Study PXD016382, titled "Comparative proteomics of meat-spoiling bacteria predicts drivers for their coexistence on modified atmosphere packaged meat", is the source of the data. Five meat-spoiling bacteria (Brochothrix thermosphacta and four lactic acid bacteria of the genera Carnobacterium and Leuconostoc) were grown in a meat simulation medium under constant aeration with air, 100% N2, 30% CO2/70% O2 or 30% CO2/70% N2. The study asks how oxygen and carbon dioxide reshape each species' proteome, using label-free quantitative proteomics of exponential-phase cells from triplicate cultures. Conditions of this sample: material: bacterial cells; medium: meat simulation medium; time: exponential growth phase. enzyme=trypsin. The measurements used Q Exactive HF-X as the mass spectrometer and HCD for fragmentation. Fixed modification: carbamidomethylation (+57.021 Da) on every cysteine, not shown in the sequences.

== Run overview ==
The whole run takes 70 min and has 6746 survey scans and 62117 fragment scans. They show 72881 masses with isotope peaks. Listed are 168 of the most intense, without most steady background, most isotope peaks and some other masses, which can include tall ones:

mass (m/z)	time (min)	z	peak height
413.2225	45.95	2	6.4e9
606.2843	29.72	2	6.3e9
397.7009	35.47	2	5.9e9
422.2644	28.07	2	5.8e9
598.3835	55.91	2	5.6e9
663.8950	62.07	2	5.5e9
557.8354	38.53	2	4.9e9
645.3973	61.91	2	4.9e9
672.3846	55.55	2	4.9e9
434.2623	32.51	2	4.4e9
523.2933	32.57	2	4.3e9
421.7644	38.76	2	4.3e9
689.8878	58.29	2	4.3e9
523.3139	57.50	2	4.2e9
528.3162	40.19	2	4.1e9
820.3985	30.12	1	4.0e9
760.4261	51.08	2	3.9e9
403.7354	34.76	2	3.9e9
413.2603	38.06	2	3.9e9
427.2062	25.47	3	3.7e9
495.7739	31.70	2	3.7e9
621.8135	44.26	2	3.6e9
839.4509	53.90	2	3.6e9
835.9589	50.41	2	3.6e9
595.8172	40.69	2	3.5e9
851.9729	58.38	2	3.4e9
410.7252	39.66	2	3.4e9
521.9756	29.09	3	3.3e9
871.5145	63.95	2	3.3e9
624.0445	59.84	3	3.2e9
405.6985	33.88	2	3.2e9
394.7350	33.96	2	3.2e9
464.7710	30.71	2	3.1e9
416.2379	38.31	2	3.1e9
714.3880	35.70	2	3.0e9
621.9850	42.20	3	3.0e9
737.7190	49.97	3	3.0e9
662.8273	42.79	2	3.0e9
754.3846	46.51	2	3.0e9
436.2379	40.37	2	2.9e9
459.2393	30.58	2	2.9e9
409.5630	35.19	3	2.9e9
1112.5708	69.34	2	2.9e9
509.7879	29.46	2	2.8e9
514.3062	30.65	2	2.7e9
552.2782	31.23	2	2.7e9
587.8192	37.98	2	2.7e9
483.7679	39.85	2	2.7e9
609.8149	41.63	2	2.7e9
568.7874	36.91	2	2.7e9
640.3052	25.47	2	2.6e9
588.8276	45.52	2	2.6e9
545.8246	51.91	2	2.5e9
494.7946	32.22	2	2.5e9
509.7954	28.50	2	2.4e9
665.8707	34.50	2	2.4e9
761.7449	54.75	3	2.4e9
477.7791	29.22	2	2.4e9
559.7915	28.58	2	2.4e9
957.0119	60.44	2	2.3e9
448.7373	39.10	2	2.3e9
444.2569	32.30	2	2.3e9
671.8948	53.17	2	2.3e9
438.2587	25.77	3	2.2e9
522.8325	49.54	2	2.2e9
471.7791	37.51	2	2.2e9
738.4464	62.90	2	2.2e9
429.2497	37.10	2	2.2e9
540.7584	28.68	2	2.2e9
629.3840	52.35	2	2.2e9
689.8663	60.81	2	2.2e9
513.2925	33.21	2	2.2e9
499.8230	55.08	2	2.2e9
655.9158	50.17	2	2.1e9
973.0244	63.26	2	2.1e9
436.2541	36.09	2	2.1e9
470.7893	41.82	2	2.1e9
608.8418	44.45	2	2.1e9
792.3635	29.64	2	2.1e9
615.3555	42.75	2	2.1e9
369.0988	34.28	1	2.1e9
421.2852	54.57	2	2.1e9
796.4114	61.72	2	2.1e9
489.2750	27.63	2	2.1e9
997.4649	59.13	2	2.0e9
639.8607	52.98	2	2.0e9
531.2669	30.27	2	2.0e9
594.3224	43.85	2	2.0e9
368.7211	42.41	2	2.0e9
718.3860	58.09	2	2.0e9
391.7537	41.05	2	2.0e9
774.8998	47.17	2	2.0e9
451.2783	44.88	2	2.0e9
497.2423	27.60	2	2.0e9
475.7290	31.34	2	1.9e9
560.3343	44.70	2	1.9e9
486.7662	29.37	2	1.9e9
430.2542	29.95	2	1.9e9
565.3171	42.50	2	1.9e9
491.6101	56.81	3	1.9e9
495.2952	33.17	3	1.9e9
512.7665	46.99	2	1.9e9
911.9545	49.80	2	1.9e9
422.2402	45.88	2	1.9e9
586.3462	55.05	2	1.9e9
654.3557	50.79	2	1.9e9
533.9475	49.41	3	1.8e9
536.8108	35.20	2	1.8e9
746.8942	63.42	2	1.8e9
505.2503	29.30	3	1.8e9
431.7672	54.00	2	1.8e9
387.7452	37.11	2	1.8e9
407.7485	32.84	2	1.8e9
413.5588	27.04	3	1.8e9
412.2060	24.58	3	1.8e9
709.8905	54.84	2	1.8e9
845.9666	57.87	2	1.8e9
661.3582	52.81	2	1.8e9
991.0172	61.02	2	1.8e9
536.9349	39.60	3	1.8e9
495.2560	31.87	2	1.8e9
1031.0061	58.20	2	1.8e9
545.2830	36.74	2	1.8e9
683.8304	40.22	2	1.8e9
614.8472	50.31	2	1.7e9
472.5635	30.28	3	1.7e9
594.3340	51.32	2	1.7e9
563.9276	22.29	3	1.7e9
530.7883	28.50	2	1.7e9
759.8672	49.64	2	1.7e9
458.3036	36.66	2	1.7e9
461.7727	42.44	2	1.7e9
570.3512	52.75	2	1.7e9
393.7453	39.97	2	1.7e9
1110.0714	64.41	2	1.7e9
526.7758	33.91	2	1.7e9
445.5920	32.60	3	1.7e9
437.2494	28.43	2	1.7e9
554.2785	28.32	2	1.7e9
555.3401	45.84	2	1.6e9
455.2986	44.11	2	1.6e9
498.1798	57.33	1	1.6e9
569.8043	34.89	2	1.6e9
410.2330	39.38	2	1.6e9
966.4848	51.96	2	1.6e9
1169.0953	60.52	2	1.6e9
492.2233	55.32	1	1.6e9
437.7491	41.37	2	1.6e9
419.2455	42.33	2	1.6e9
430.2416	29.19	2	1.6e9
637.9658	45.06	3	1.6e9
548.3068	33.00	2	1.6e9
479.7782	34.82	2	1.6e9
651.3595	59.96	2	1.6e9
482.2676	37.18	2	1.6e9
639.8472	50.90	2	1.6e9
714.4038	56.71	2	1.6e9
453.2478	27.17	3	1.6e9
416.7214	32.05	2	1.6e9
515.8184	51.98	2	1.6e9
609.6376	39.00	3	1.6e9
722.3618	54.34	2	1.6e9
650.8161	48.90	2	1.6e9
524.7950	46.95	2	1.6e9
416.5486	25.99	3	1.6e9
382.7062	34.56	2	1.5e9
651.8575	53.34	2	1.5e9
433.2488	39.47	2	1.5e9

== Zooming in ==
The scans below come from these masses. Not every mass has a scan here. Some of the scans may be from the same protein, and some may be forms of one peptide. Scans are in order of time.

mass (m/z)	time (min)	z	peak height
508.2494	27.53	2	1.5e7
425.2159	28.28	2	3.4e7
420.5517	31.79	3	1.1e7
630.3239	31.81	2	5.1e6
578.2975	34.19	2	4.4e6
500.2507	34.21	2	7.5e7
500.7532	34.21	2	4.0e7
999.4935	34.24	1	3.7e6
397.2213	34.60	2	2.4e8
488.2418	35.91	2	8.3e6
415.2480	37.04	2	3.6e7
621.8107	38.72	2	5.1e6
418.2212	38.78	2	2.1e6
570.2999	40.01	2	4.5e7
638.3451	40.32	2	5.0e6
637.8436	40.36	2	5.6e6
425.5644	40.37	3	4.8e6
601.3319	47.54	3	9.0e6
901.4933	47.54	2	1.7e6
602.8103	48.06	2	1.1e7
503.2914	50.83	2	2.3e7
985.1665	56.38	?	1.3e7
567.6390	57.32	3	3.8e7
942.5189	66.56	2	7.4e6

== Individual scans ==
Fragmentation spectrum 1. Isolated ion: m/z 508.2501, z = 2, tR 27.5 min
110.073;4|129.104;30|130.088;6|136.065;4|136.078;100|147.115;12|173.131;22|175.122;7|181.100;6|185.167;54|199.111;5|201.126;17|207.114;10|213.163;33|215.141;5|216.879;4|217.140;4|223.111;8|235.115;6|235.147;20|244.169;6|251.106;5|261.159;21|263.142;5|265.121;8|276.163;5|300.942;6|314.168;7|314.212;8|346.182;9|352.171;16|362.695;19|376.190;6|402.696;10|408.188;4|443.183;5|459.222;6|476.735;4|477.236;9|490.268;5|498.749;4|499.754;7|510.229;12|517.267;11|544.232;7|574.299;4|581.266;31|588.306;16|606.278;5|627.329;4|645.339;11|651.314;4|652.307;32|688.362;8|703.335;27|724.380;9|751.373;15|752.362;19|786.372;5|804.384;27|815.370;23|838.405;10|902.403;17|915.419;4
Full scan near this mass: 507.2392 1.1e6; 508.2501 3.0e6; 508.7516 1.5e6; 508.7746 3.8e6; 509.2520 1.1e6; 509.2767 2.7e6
Ion assignments: imm(Y) 136.078, y6 652.307, y5 581.266, y1-18 129.104, y7 815.370, a2 173.131, b2 201.126, y8 902.403, y6-64 588.306, y7-64 751.373, y1 147.115, y4 510.229, y5-64 517.267, y8-64 838.405, b3-18 346.182, y1-17 130.088, y7-64^2+ 376.190, y7^2+ 408.188
Shortlist: {"LSYAASM[+15.9949]EK": "99%"}

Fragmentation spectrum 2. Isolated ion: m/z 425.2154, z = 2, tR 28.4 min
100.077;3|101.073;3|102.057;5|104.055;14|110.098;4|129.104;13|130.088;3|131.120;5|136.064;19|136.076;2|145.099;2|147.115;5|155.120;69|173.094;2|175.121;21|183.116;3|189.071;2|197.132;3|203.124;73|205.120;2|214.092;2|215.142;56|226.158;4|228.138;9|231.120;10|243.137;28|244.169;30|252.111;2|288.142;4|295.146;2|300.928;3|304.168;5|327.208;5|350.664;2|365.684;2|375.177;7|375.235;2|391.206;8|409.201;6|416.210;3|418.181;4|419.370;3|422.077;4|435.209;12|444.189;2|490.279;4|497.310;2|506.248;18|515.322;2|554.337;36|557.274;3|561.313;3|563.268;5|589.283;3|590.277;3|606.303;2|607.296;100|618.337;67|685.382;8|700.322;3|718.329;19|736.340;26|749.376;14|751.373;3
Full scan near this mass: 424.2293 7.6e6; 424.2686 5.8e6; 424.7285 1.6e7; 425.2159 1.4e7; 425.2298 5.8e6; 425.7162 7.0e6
Ion assignments: y5 607.296, a2 215.142, b2 243.137, y6 736.340, y1 175.121, y6-18 718.329, y4 506.248, imm(M) 104.055, y3 435.209, imm(E) 102.057, y2 304.168, y3-17 418.181, y5-18 589.283, precursor-18^2+ 416.210, y5-18^2+ 295.146
Shortlist: {"LETAMER": "99%"}
Likely co-fragmented peptide: VMGAVM[+15.9949]PK, charge 2, m/z 424.73; its peaks: y1 147.115, b2 231.120, y2 244.169, b3 288.142, y3 391.206, y4 490.279, y5 561.313, y6 618.337, y7 749.376

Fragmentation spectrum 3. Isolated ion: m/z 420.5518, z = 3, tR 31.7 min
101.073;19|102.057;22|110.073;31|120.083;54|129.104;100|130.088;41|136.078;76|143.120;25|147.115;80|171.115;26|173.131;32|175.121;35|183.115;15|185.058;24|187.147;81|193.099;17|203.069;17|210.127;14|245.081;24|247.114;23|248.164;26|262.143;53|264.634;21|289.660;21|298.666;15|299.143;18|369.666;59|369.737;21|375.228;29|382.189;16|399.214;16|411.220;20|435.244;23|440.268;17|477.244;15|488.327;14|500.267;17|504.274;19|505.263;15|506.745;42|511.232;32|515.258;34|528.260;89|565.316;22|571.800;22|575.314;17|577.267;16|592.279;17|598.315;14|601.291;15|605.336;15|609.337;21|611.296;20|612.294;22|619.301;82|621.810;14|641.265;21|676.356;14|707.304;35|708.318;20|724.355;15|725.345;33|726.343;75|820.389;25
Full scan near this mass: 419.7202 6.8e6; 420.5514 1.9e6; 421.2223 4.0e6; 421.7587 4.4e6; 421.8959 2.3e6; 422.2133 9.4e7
Ion assignments: y1-18 129.104, b4 528.260, y5 619.301, y1 147.115, y2 262.143, y1-17 130.088, b4-17 511.232, y3 375.228, imm(E) 102.057, b4^2+ 264.634, a1 101.073, y4 504.274, a4 500.267, b3 399.214, b3-17 382.189, y5-18 601.291
Shortlist: {"QRNEIDELDK": "99%"}

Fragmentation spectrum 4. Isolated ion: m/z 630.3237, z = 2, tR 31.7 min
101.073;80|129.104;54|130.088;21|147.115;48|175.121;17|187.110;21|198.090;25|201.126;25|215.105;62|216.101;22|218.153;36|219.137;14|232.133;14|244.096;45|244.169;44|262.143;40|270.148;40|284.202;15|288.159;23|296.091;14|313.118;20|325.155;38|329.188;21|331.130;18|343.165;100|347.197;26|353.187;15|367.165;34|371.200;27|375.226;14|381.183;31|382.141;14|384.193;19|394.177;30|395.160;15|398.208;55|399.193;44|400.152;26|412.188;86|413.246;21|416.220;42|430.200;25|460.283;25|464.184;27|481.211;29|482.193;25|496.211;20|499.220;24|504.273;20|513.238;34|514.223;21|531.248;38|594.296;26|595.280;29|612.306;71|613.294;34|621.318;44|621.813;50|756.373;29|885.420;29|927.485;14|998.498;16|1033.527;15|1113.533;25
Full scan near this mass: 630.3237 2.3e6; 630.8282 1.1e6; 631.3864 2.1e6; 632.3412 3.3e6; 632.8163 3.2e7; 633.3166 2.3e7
Same neutral mass as scan 3, at another charge and at about the same time. The peaks in common include scan 3's y1, y2, y3 and y4.
Ion assignments: a1 101.073, y1-18 129.104, precursor-17^2+ 621.813, y1 147.115, precursor-18^2+ 621.318, y2 262.143, b6 756.373, b7 885.420, b9 1113.533, y1-17 130.088, y4 504.273, b8 998.498, y3 375.226
Shortlist: {"QRNEIDELDK": "90%"}

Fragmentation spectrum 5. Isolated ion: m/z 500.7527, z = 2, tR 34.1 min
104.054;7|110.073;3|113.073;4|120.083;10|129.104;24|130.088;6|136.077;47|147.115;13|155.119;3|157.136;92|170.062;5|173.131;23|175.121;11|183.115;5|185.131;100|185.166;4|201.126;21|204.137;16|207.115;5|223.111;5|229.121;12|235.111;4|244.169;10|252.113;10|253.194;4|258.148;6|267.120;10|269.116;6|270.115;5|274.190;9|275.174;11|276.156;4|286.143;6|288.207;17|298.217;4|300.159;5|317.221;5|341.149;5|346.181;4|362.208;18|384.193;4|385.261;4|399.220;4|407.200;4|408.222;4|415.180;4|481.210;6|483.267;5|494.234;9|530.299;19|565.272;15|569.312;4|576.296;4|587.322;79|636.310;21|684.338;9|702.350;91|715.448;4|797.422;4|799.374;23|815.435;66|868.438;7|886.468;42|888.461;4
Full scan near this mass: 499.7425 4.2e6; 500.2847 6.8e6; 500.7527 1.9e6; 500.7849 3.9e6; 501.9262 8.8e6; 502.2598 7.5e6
Ion assignments: imm(Y) 136.077, y1-18 129.104, y7 799.374, a2 173.131, y6 636.310, b2 201.126, y5 565.272, y1 147.115, y4 494.234, imm(M) 104.054, y2-18 258.148, y1-17 130.088, b2-18 183.115, y3 407.200, b3-18 346.181, y2 276.156
Shortlist: {"LSYAASMEK via the M+1 peak": "99%"}

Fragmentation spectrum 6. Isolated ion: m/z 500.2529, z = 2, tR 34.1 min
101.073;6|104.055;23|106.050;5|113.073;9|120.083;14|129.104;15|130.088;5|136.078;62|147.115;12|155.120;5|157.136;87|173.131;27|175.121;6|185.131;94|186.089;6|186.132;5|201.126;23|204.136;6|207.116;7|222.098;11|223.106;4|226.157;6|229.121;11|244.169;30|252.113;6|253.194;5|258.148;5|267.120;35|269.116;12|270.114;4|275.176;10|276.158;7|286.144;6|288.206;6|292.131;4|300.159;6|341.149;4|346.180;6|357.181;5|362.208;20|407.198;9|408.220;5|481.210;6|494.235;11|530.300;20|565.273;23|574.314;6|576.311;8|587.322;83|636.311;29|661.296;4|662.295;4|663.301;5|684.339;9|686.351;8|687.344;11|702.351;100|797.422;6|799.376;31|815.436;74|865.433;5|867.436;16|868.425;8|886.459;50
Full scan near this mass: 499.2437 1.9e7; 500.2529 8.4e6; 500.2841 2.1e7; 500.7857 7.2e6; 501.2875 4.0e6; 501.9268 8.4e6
Against scan 1, this peptide measures about 15.99 Da lighter. The peaks in common include that scan's b2 and y1. Moved by the same mass: that scan's y4 to 494.235, y5 to 565.273, y6 to 636.311, y7 to 799.376.
Ion assignments: imm(Y) 136.078, y7 799.376, y6 636.311, a2 173.131, y5 565.273, imm(M) 104.055, b2 201.126, y1-18 129.104, y1 147.115, y4 494.235, y3 407.198, y2 276.158, b3-18 346.180, y1-17 130.088, y2-18 258.148
Shortlist: {"LSYAASMEK": "99%"}
Likely co-fragmented peptide: IAIDGPASAGK, charge 2, m/z 500.29; its peaks: b2 185.131, y2 204.136, y3 275.176, y4 362.208, y6 530.300, y7 587.322, y8 702.351, y9 815.436

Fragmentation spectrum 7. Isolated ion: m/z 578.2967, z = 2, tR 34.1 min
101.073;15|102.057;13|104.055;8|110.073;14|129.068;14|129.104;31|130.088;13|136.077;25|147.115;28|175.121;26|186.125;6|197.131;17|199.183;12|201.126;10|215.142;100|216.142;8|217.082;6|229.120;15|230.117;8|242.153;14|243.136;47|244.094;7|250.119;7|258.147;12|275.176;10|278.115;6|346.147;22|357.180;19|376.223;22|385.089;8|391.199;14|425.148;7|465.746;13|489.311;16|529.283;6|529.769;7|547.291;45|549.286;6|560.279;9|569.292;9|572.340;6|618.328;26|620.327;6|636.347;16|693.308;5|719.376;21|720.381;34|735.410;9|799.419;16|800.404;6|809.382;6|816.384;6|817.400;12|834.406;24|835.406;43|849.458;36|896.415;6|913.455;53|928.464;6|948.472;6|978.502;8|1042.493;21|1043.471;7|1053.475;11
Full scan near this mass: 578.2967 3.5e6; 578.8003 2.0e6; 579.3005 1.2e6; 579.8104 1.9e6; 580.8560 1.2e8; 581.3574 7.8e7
Ion assignments: a2 215.142, y7 913.455, b2 243.136, y7-64 849.458, y1-18 129.104, y1 147.115, imm(Y) 136.077, y3 376.223, y8 1042.493, b3 357.180, y4 489.311, y5 636.347, imm(Q) 101.073, y1-17 130.088, imm(E) 102.057, y2-17 258.147, y2 275.176, y6-64 735.410, precursor-18^2+ 569.292, imm(M) 104.055, y8-64 978.502, int. TQ 230.117, int. EN 244.094, int. NY-28 250.119, int. NY 278.115
Shortlist: {"LENYM[+15.9949]LTQK": "99%"}

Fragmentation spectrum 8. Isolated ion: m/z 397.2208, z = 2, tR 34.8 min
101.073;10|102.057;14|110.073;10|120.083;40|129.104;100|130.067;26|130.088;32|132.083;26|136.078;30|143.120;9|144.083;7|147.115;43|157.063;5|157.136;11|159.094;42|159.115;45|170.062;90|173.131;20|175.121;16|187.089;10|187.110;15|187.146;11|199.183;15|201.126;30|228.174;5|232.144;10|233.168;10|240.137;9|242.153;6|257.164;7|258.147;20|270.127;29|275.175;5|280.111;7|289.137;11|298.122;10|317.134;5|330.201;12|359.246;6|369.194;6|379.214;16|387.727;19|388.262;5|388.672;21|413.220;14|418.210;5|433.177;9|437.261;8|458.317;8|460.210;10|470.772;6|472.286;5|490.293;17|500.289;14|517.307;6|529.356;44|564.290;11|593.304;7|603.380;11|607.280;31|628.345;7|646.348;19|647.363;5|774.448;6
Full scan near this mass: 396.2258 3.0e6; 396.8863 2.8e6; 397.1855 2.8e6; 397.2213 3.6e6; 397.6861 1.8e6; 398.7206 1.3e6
Ion assignments: imm(F) 120.083, b2 201.126, a2 173.131, y3 379.214, y1 175.121, y2 232.144
Shortlist: {"LSDVFGR": "70%"}

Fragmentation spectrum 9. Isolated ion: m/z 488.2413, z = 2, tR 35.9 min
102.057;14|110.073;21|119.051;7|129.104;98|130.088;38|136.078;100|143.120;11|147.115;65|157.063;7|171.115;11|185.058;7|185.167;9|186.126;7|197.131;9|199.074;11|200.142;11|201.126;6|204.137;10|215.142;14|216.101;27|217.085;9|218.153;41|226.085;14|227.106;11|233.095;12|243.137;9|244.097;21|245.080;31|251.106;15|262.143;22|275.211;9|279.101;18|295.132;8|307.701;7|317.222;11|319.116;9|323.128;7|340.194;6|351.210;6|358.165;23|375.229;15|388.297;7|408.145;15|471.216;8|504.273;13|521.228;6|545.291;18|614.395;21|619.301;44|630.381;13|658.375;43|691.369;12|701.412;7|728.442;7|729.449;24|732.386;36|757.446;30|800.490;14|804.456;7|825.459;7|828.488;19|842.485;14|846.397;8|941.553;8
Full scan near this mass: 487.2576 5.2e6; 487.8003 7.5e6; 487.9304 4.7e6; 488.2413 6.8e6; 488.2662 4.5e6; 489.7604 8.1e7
Compared with scan 4, the neutral mass is about 284.16 Da lighter. Shared peaks include that scan's y1, y2, y3 and y4.
Ion assignments: y1-18 129.104, y1 147.115, y5 619.301, y1-17 130.088, y6 732.386, a2 216.101, int. EID 358.165, y2 262.143, b2 244.097, y3 375.229, b2-18 226.085, imm(E) 102.057, y4 504.273
Shortlist: {"NEIDELDK": "99%"}
Likely co-fragmented peptide: YDELVNNPEIKK, charge 3, m/z 487.93; its peaks: y2 275.211, b2 279.101, y3 388.297, b3 408.145, b4 521.228, y5 614.395, y6 728.442, y7 842.485, y8 941.553

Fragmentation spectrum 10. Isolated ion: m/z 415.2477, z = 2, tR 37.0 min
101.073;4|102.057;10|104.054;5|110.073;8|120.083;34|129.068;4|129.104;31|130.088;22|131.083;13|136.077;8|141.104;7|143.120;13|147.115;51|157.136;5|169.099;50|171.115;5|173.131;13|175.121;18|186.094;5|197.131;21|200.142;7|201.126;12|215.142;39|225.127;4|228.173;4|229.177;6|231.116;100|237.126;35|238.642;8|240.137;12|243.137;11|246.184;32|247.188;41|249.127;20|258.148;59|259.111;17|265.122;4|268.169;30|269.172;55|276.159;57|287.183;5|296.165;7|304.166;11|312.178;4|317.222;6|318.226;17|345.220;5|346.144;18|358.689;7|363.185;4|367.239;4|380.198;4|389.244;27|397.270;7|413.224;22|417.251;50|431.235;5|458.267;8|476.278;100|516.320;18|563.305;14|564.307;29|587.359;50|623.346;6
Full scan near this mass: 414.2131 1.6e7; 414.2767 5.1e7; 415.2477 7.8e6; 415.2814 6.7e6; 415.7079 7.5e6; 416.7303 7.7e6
Ion assignments: y5 587.359, y3 417.251, a2 215.142, y1 175.121, y4 516.320, y2 304.166, b2 243.137, a1 102.057, b3-18 296.165, b2-18 225.127
Shortlist: {"EIAVIER": "90%"}

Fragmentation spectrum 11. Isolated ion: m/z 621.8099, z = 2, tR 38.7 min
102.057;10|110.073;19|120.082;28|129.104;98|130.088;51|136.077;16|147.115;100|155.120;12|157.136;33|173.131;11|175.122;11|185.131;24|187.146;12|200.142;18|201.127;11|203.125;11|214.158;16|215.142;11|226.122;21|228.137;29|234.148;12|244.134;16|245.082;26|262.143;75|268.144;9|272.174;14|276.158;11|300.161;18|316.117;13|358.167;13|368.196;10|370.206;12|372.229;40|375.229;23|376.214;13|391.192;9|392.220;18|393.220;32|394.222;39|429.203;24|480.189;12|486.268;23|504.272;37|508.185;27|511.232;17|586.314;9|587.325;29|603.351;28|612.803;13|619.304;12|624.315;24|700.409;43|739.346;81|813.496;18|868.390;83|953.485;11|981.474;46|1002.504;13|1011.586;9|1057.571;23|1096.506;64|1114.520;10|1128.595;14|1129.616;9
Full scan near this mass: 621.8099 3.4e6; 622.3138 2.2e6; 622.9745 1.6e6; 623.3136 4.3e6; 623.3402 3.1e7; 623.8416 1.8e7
Against scan 4, the neutral mass is about 17.03 Da lighter. The peaks in common include that scan's y1, y2, y3 and y4. Shifted by that mass: that scan's b6 to 739.346, b7 to 868.390, b8 to 981.474, b9 to 1096.506.
Ion assignments: y1 147.115, y1-18 129.104, b7 868.390, b6 739.346, y2 262.143, b9 1096.506, y1-17 130.088, b8 981.474, y4 504.272, b5 624.315, y3 375.229, b4 511.232, y2-18 244.134, int. EID 358.167, precursor-18^2+ 612.803, y5 619.304, a8 953.485, imm(E) 102.057, b2 268.144
Shortlist: {"[-17.0265]-QRNEIDELDK": "99%"}

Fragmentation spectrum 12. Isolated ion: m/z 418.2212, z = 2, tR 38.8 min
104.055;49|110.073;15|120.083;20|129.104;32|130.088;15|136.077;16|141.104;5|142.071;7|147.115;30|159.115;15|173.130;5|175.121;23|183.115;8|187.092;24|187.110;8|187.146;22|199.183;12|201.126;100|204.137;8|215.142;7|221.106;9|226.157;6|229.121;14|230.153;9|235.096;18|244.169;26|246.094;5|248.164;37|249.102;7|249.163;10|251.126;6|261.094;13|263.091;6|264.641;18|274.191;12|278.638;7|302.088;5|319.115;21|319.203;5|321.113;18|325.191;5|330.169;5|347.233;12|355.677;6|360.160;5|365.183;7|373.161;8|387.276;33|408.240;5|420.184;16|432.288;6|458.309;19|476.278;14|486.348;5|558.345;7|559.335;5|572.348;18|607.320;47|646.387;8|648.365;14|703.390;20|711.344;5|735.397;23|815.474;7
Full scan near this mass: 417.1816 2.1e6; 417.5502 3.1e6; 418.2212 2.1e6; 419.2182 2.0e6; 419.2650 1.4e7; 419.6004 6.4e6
Ion assignments: a2 201.126, imm(M) 104.055, y5 607.320, y2 248.164, y1-18 129.104, y1 147.115, y1-17 130.088, y4 476.278, b2 229.121, y3 347.233, y2-18 230.153, b3 360.160, int. EVT 330.169
Shortlist: {"DLMEVTK": "98%"}

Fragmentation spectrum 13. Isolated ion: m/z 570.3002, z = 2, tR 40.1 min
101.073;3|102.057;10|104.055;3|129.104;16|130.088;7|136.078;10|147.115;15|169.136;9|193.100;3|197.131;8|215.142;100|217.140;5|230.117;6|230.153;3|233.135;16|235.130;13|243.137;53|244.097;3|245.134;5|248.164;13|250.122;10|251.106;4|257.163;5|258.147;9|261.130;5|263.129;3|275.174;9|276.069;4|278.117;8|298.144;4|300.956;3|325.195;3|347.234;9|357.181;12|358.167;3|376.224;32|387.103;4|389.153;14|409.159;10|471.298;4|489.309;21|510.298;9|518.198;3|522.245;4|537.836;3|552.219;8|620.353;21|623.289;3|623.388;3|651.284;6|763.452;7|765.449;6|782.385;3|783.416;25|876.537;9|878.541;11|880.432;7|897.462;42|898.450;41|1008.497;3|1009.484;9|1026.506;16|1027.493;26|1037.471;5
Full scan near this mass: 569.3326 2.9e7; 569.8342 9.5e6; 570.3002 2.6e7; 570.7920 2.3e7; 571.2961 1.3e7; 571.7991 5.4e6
Relative to scan 7, this peptide measures about 15.99 Da lighter. Shared peaks include that scan's b2, b3, y1, y2, y3 and y4. Moved by the same mass: scan 7's y5 to 620.353, y7 to 897.462, y8 to 1026.506.
Ion assignments: a2 215.142, b2 243.137, y7 897.462, y3 376.224, y6 783.416, y5 620.353, y4 489.309, y8 1026.506, y1-18 129.104, y1 147.115, b3 357.181, int. NYM 409.159, imm(Y) 136.078, int. NY-28 250.122, imm(E) 102.057, y8-17 1009.484, y2 275.174, y2-17 258.147, int. NY 278.117, y1-17 130.088, y7-17 880.432, int. TQ 230.117, b5 651.284, int. ML 245.134, y2-18 257.163, int. ML-28 217.140, y4-18 471.298, int. NYML 522.245, imm(M) 104.055, int. EN 244.097, y8-18 1008.497, imm(Q) 101.073
Shortlist: {"LENYMLTQK": "99%"}
Likely co-fragmented peptide: IEDCLYVTK, charge 2, m/z 570.79; its peaks: y2 248.164, y3 347.234, b3 358.167, y4 510.298, b4 518.198, y5 623.388, y7 898.450, y8 1027.493

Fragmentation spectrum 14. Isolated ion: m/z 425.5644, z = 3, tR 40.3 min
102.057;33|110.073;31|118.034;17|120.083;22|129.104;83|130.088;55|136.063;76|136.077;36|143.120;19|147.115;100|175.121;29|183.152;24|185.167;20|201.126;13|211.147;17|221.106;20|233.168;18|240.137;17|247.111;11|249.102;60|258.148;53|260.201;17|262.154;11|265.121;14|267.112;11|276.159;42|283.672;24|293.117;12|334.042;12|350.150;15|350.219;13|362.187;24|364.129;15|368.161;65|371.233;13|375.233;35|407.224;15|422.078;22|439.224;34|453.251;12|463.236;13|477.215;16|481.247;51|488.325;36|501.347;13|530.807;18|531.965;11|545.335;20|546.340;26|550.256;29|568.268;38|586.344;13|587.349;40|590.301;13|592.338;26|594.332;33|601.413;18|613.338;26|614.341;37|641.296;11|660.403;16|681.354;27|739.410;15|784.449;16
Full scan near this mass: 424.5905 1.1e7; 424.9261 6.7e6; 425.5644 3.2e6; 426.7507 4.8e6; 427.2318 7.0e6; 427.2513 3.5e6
Ion assignments: y1 147.115, y1-18 129.104, b3 368.161, y1-17 130.088, y2-18 258.148, b4 481.247, y2 276.159, y4 568.268, imm(Y) 136.077, y3 439.224, b5 594.332, imm(E) 102.057, imm(H) 110.073, y4-18 550.256, y5 681.354, b3-18 350.150, b4-18 463.236, a4 453.251
Shortlist: {"TEHILLEYEK": "99%"}

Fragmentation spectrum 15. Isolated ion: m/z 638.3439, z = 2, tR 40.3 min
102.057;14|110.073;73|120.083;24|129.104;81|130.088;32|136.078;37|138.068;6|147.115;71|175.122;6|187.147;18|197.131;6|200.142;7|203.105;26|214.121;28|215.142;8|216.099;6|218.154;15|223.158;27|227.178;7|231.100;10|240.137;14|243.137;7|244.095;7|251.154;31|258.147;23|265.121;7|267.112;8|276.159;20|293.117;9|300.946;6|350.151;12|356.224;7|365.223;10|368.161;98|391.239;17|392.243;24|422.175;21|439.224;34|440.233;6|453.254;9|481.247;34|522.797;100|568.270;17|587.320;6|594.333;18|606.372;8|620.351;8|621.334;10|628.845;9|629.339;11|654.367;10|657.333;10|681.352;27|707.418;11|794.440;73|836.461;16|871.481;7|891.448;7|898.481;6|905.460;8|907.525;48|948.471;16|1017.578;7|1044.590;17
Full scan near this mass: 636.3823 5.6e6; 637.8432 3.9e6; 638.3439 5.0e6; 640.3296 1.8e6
Ion assignments: y8^2+ 522.797, b3 368.161, y1-18 129.104, imm(H) 110.073, y6 794.440, y1 147.115, y7 907.525, imm(Y) 136.078, b4 481.247, y3 439.224, y1-17 130.088, int. HI 251.154, int. HI-28 223.158, y5 681.352, a2 203.105, y2-18 258.147, y2 276.159, b5 594.333, y8 1044.590, y4 568.270, b7 836.461, imm(E) 102.057, b3-18 350.151, b6 707.418, b2 231.100, int. EY 293.117, a4 453.254, int. LE-28 215.142, int. EH 267.112, int. IL 227.178, int. EY-28 265.121, int. LE 243.137, int. LLE 356.224, y9^2+ 587.320
Shortlist: {"TEHILLEYEK via the M+1 peak": "99%"}

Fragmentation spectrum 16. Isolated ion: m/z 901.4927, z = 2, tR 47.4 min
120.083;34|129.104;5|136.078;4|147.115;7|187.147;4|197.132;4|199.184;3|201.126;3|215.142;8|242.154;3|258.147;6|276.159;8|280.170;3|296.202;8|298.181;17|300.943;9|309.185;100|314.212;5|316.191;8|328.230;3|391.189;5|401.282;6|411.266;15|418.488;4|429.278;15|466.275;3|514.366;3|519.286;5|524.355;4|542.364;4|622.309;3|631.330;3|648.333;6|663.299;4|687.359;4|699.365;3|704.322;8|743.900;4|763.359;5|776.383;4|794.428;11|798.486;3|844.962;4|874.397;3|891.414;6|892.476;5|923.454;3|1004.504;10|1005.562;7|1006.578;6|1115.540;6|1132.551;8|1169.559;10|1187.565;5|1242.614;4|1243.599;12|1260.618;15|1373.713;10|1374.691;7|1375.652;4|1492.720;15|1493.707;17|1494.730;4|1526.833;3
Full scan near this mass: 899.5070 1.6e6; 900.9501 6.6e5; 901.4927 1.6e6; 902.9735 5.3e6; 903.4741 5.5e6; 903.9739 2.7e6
Ion assignments: b3-18 298.181, b4 429.278, y10 1260.618, b4-18 411.266, y10-17 1243.599, y13^2+ 794.428, y11 1373.713, y8 1004.504, b2 215.142, y2 276.159, b3 316.191, y1 147.115, y2-18 258.147, a4 401.282, y5 648.333, y7 891.414, y9-17 1115.540, y6 763.359, y4 519.286, y3 391.189, y1-18 129.104, a2 187.147, b5-18 524.355, b5 542.364, y11^2+ 687.359, y12^2+ 743.900, b2-18 197.132, y10-18 1242.614, b13 1526.833, a5 514.366, y7-17 874.397, y10-17^2+ 622.309, int. TLI 328.230, b7 798.486, int. IQ 242.154
Shortlist: {"LTTLIQQLQDEKDEK": "99%"}

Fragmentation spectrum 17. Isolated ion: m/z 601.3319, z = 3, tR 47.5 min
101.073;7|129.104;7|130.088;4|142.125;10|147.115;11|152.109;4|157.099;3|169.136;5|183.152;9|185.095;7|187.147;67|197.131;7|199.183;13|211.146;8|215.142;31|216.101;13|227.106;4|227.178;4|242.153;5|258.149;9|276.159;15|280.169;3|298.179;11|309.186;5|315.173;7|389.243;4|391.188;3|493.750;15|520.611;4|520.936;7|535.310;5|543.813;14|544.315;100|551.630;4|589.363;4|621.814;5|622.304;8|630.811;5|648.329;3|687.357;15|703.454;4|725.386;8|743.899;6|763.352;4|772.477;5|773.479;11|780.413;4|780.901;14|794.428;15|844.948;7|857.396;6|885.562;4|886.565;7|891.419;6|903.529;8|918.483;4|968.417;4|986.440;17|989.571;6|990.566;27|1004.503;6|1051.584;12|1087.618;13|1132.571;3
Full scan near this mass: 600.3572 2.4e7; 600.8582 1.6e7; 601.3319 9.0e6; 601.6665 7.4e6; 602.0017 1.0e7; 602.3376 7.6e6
Same neutral mass as scan 16, at another charge and at about the same time. The peaks in common include that scan's y3, y5, y6, y7, y8, y11^2+, y12^2+ and y13^2+.
Ion assignments: a2 187.147, b2 215.142, y13^2+ 794.428, y2 276.159, y8-18^2+ 493.750, y11^2+ 687.357, b3-18 298.179, y1 147.115, y2-18 258.149, y10-17^2+ 622.304, imm(Q) 101.073, y14^2+ 844.948, y1-18 129.104, b2-18 197.131, y12^2+ 743.899, y8 1004.503, y7 891.419, y10^2+ 630.811, y10-18^2+ 621.814, y6 763.352, y1-17 130.088, y9 1132.571, y3 391.188, y5 648.329
Shortlist: {"LTTLIQQLQDEKDEK": "99%"}

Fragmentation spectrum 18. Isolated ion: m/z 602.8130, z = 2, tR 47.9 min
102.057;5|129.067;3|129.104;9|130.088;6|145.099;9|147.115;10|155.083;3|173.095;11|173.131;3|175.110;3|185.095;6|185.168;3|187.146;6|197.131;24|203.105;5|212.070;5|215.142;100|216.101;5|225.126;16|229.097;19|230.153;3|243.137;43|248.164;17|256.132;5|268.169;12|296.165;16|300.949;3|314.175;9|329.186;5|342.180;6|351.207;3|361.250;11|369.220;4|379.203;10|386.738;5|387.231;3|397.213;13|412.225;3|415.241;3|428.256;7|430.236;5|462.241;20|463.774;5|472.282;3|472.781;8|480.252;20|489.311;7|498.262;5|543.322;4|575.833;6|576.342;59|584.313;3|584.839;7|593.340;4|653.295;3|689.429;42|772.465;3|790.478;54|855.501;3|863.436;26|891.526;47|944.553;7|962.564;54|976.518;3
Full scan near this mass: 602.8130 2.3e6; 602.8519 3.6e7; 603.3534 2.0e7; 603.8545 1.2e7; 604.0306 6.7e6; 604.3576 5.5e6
Ion assignments: y7 863.436, y8-17^2+ 480.252, b2 229.097, b3 342.180, b2-17 212.070, imm(E) 102.057, y8 976.518, y5 653.295
Shortlist: {"NNLPIFDESR": "85%"}

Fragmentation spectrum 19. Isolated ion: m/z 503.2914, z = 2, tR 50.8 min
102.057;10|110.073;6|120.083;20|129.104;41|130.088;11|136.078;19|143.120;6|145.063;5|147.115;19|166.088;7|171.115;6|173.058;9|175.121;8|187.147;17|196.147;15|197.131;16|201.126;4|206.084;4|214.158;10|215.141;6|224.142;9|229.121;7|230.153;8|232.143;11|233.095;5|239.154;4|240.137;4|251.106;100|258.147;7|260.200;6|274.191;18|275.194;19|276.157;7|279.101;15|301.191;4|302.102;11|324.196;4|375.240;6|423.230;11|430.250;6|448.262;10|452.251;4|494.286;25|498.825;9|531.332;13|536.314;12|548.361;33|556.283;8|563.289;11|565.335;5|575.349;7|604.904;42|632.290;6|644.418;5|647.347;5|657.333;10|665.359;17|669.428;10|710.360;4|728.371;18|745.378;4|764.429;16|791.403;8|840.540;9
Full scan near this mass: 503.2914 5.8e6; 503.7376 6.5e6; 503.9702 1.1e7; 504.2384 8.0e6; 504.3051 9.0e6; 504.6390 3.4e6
Ion assignments: y1-18 129.104, precursor-18^2+ 494.286, imm(F) 120.083, y1 147.115, y5 665.359, y6 764.429, y4 536.314, y1-17 130.088, y3 423.230, imm(E) 102.057, a2 214.158, b2-18 224.142, y2-18 258.147, y2 276.157, y5-18 647.347, b3-17 324.196
Shortlist: {"QLVELFEK": "99%"}

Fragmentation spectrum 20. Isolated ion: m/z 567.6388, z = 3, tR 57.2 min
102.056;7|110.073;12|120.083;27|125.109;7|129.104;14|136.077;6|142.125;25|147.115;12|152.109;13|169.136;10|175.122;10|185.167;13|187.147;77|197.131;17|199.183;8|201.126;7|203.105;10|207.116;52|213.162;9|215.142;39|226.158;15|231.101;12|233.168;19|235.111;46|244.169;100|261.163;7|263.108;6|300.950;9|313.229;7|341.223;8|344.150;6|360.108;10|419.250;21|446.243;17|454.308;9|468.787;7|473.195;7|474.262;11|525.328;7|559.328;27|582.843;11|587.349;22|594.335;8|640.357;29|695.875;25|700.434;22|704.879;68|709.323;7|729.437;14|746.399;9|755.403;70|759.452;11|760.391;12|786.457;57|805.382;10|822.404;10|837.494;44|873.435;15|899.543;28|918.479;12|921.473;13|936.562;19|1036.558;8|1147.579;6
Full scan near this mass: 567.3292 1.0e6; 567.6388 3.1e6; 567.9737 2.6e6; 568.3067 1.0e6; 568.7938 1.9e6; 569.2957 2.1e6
Ion assignments: -
Shortlist: unidentified

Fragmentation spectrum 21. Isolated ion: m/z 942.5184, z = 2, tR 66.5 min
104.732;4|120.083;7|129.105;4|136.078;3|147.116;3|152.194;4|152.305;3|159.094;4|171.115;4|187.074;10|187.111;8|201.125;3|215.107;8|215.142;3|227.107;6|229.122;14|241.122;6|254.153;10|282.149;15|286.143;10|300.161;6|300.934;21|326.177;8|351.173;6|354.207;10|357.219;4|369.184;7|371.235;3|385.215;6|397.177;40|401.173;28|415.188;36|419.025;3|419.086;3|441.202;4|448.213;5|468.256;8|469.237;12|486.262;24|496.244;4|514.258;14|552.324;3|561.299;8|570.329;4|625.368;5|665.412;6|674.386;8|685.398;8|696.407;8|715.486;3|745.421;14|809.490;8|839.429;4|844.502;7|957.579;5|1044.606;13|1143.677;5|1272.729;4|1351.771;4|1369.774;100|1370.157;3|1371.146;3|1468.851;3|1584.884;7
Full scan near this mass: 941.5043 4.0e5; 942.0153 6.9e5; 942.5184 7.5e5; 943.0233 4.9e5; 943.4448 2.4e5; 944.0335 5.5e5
Ion assignments: -
Shortlist: no peptide assigned

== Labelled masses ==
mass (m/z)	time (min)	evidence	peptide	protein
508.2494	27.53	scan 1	LSYAASM[+15.9949]EK	Aminotransferase (A0A7Z8G448)
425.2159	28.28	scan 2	LETAMER	Aminotransferase (A0A7Z8G448)
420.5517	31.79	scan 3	QRNEIDELDK	Chorismate mutase (A0A5F0MFP6)
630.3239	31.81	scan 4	QRNEIDELDK	Chorismate mutase (A0A5F0MFP6)
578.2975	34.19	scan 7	LENYM[+15.9949]LTQK	Aminotransferase (A0A7Z8G448)
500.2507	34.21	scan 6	LSYAASMEK	Aminotransferase (A0A7Z8G448)
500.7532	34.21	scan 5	LSYAASMEK via the M+1 peak	Aminotransferase (A0A7Z8G448)
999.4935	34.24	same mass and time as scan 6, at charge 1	LSYAASMEK	Aminotransferase (A0A7Z8G448)
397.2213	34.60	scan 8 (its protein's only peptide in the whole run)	LSDVFGR (uncertain)	MFS transporter (A0AB35FZF9), if the peptide is right (rests on one peptide)
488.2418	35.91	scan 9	NEIDELDK	Chorismate mutase (A0A5F0MFP6)
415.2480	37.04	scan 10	EIAVIER	Chorismate mutase (A0A5F0MFP6)
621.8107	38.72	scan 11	[-17.0265]-QRNEIDELDK	Chorismate mutase (A0A5F0MFP6)
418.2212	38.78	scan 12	DLMEVTK	Chorismate mutase (A0A5F0MFP6)
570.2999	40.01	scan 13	LENYMLTQK	Aminotransferase (A0A7Z8G448)
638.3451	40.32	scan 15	TEHILLEYEK via the M+1 peak	UPF0122 protein CKN69_10765 (A0A2R8A0L6)
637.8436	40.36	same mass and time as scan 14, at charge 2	TEHILLEYEK	UPF0122 protein CKN69_10765 (A0A2R8A0L6)
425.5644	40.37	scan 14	TEHILLEYEK	UPF0122 protein CKN69_10765 (A0A2R8A0L6)
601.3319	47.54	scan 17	LTTLIQQLQDEKDEK	UPF0122 protein CKN69_10765 (A0A2R8A0L6)
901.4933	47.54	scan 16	LTTLIQQLQDEKDEK	UPF0122 protein CKN69_10765 (A0A2R8A0L6)
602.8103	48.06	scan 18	NNLPIFDESR	Chorismate mutase (A0A5F0MFP6)
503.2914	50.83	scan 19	QLVELFEK	Chorismate mutase (A0A5F0MFP6)
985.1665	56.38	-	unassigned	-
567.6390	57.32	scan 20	unassigned	-
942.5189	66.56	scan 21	unassigned	-

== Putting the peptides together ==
- Scans 1, 2, 5, 6, 7 and 13: 3 peptides of Aminotransferase (CKN69_07995, A0A7Z8G448). These scans cover residues 366-390 of its 390 residues.
- Scans 3, 4, 9, 10, 11, 12, 18 and 19: 6 peptides of Chorismate mutase (CKN69_04955, A0A5F0MFP6). These scans cover residues 5-22, 37-53 and 73-79 of its 88 residues.
- Scans 14, 15, 16 and 17: 2 peptides of UPF0122 protein CKN69_10765 (CKN69_10765, A0A2R8A0L6). These scans cover residues 59-68 and 100-114 of its 114 residues.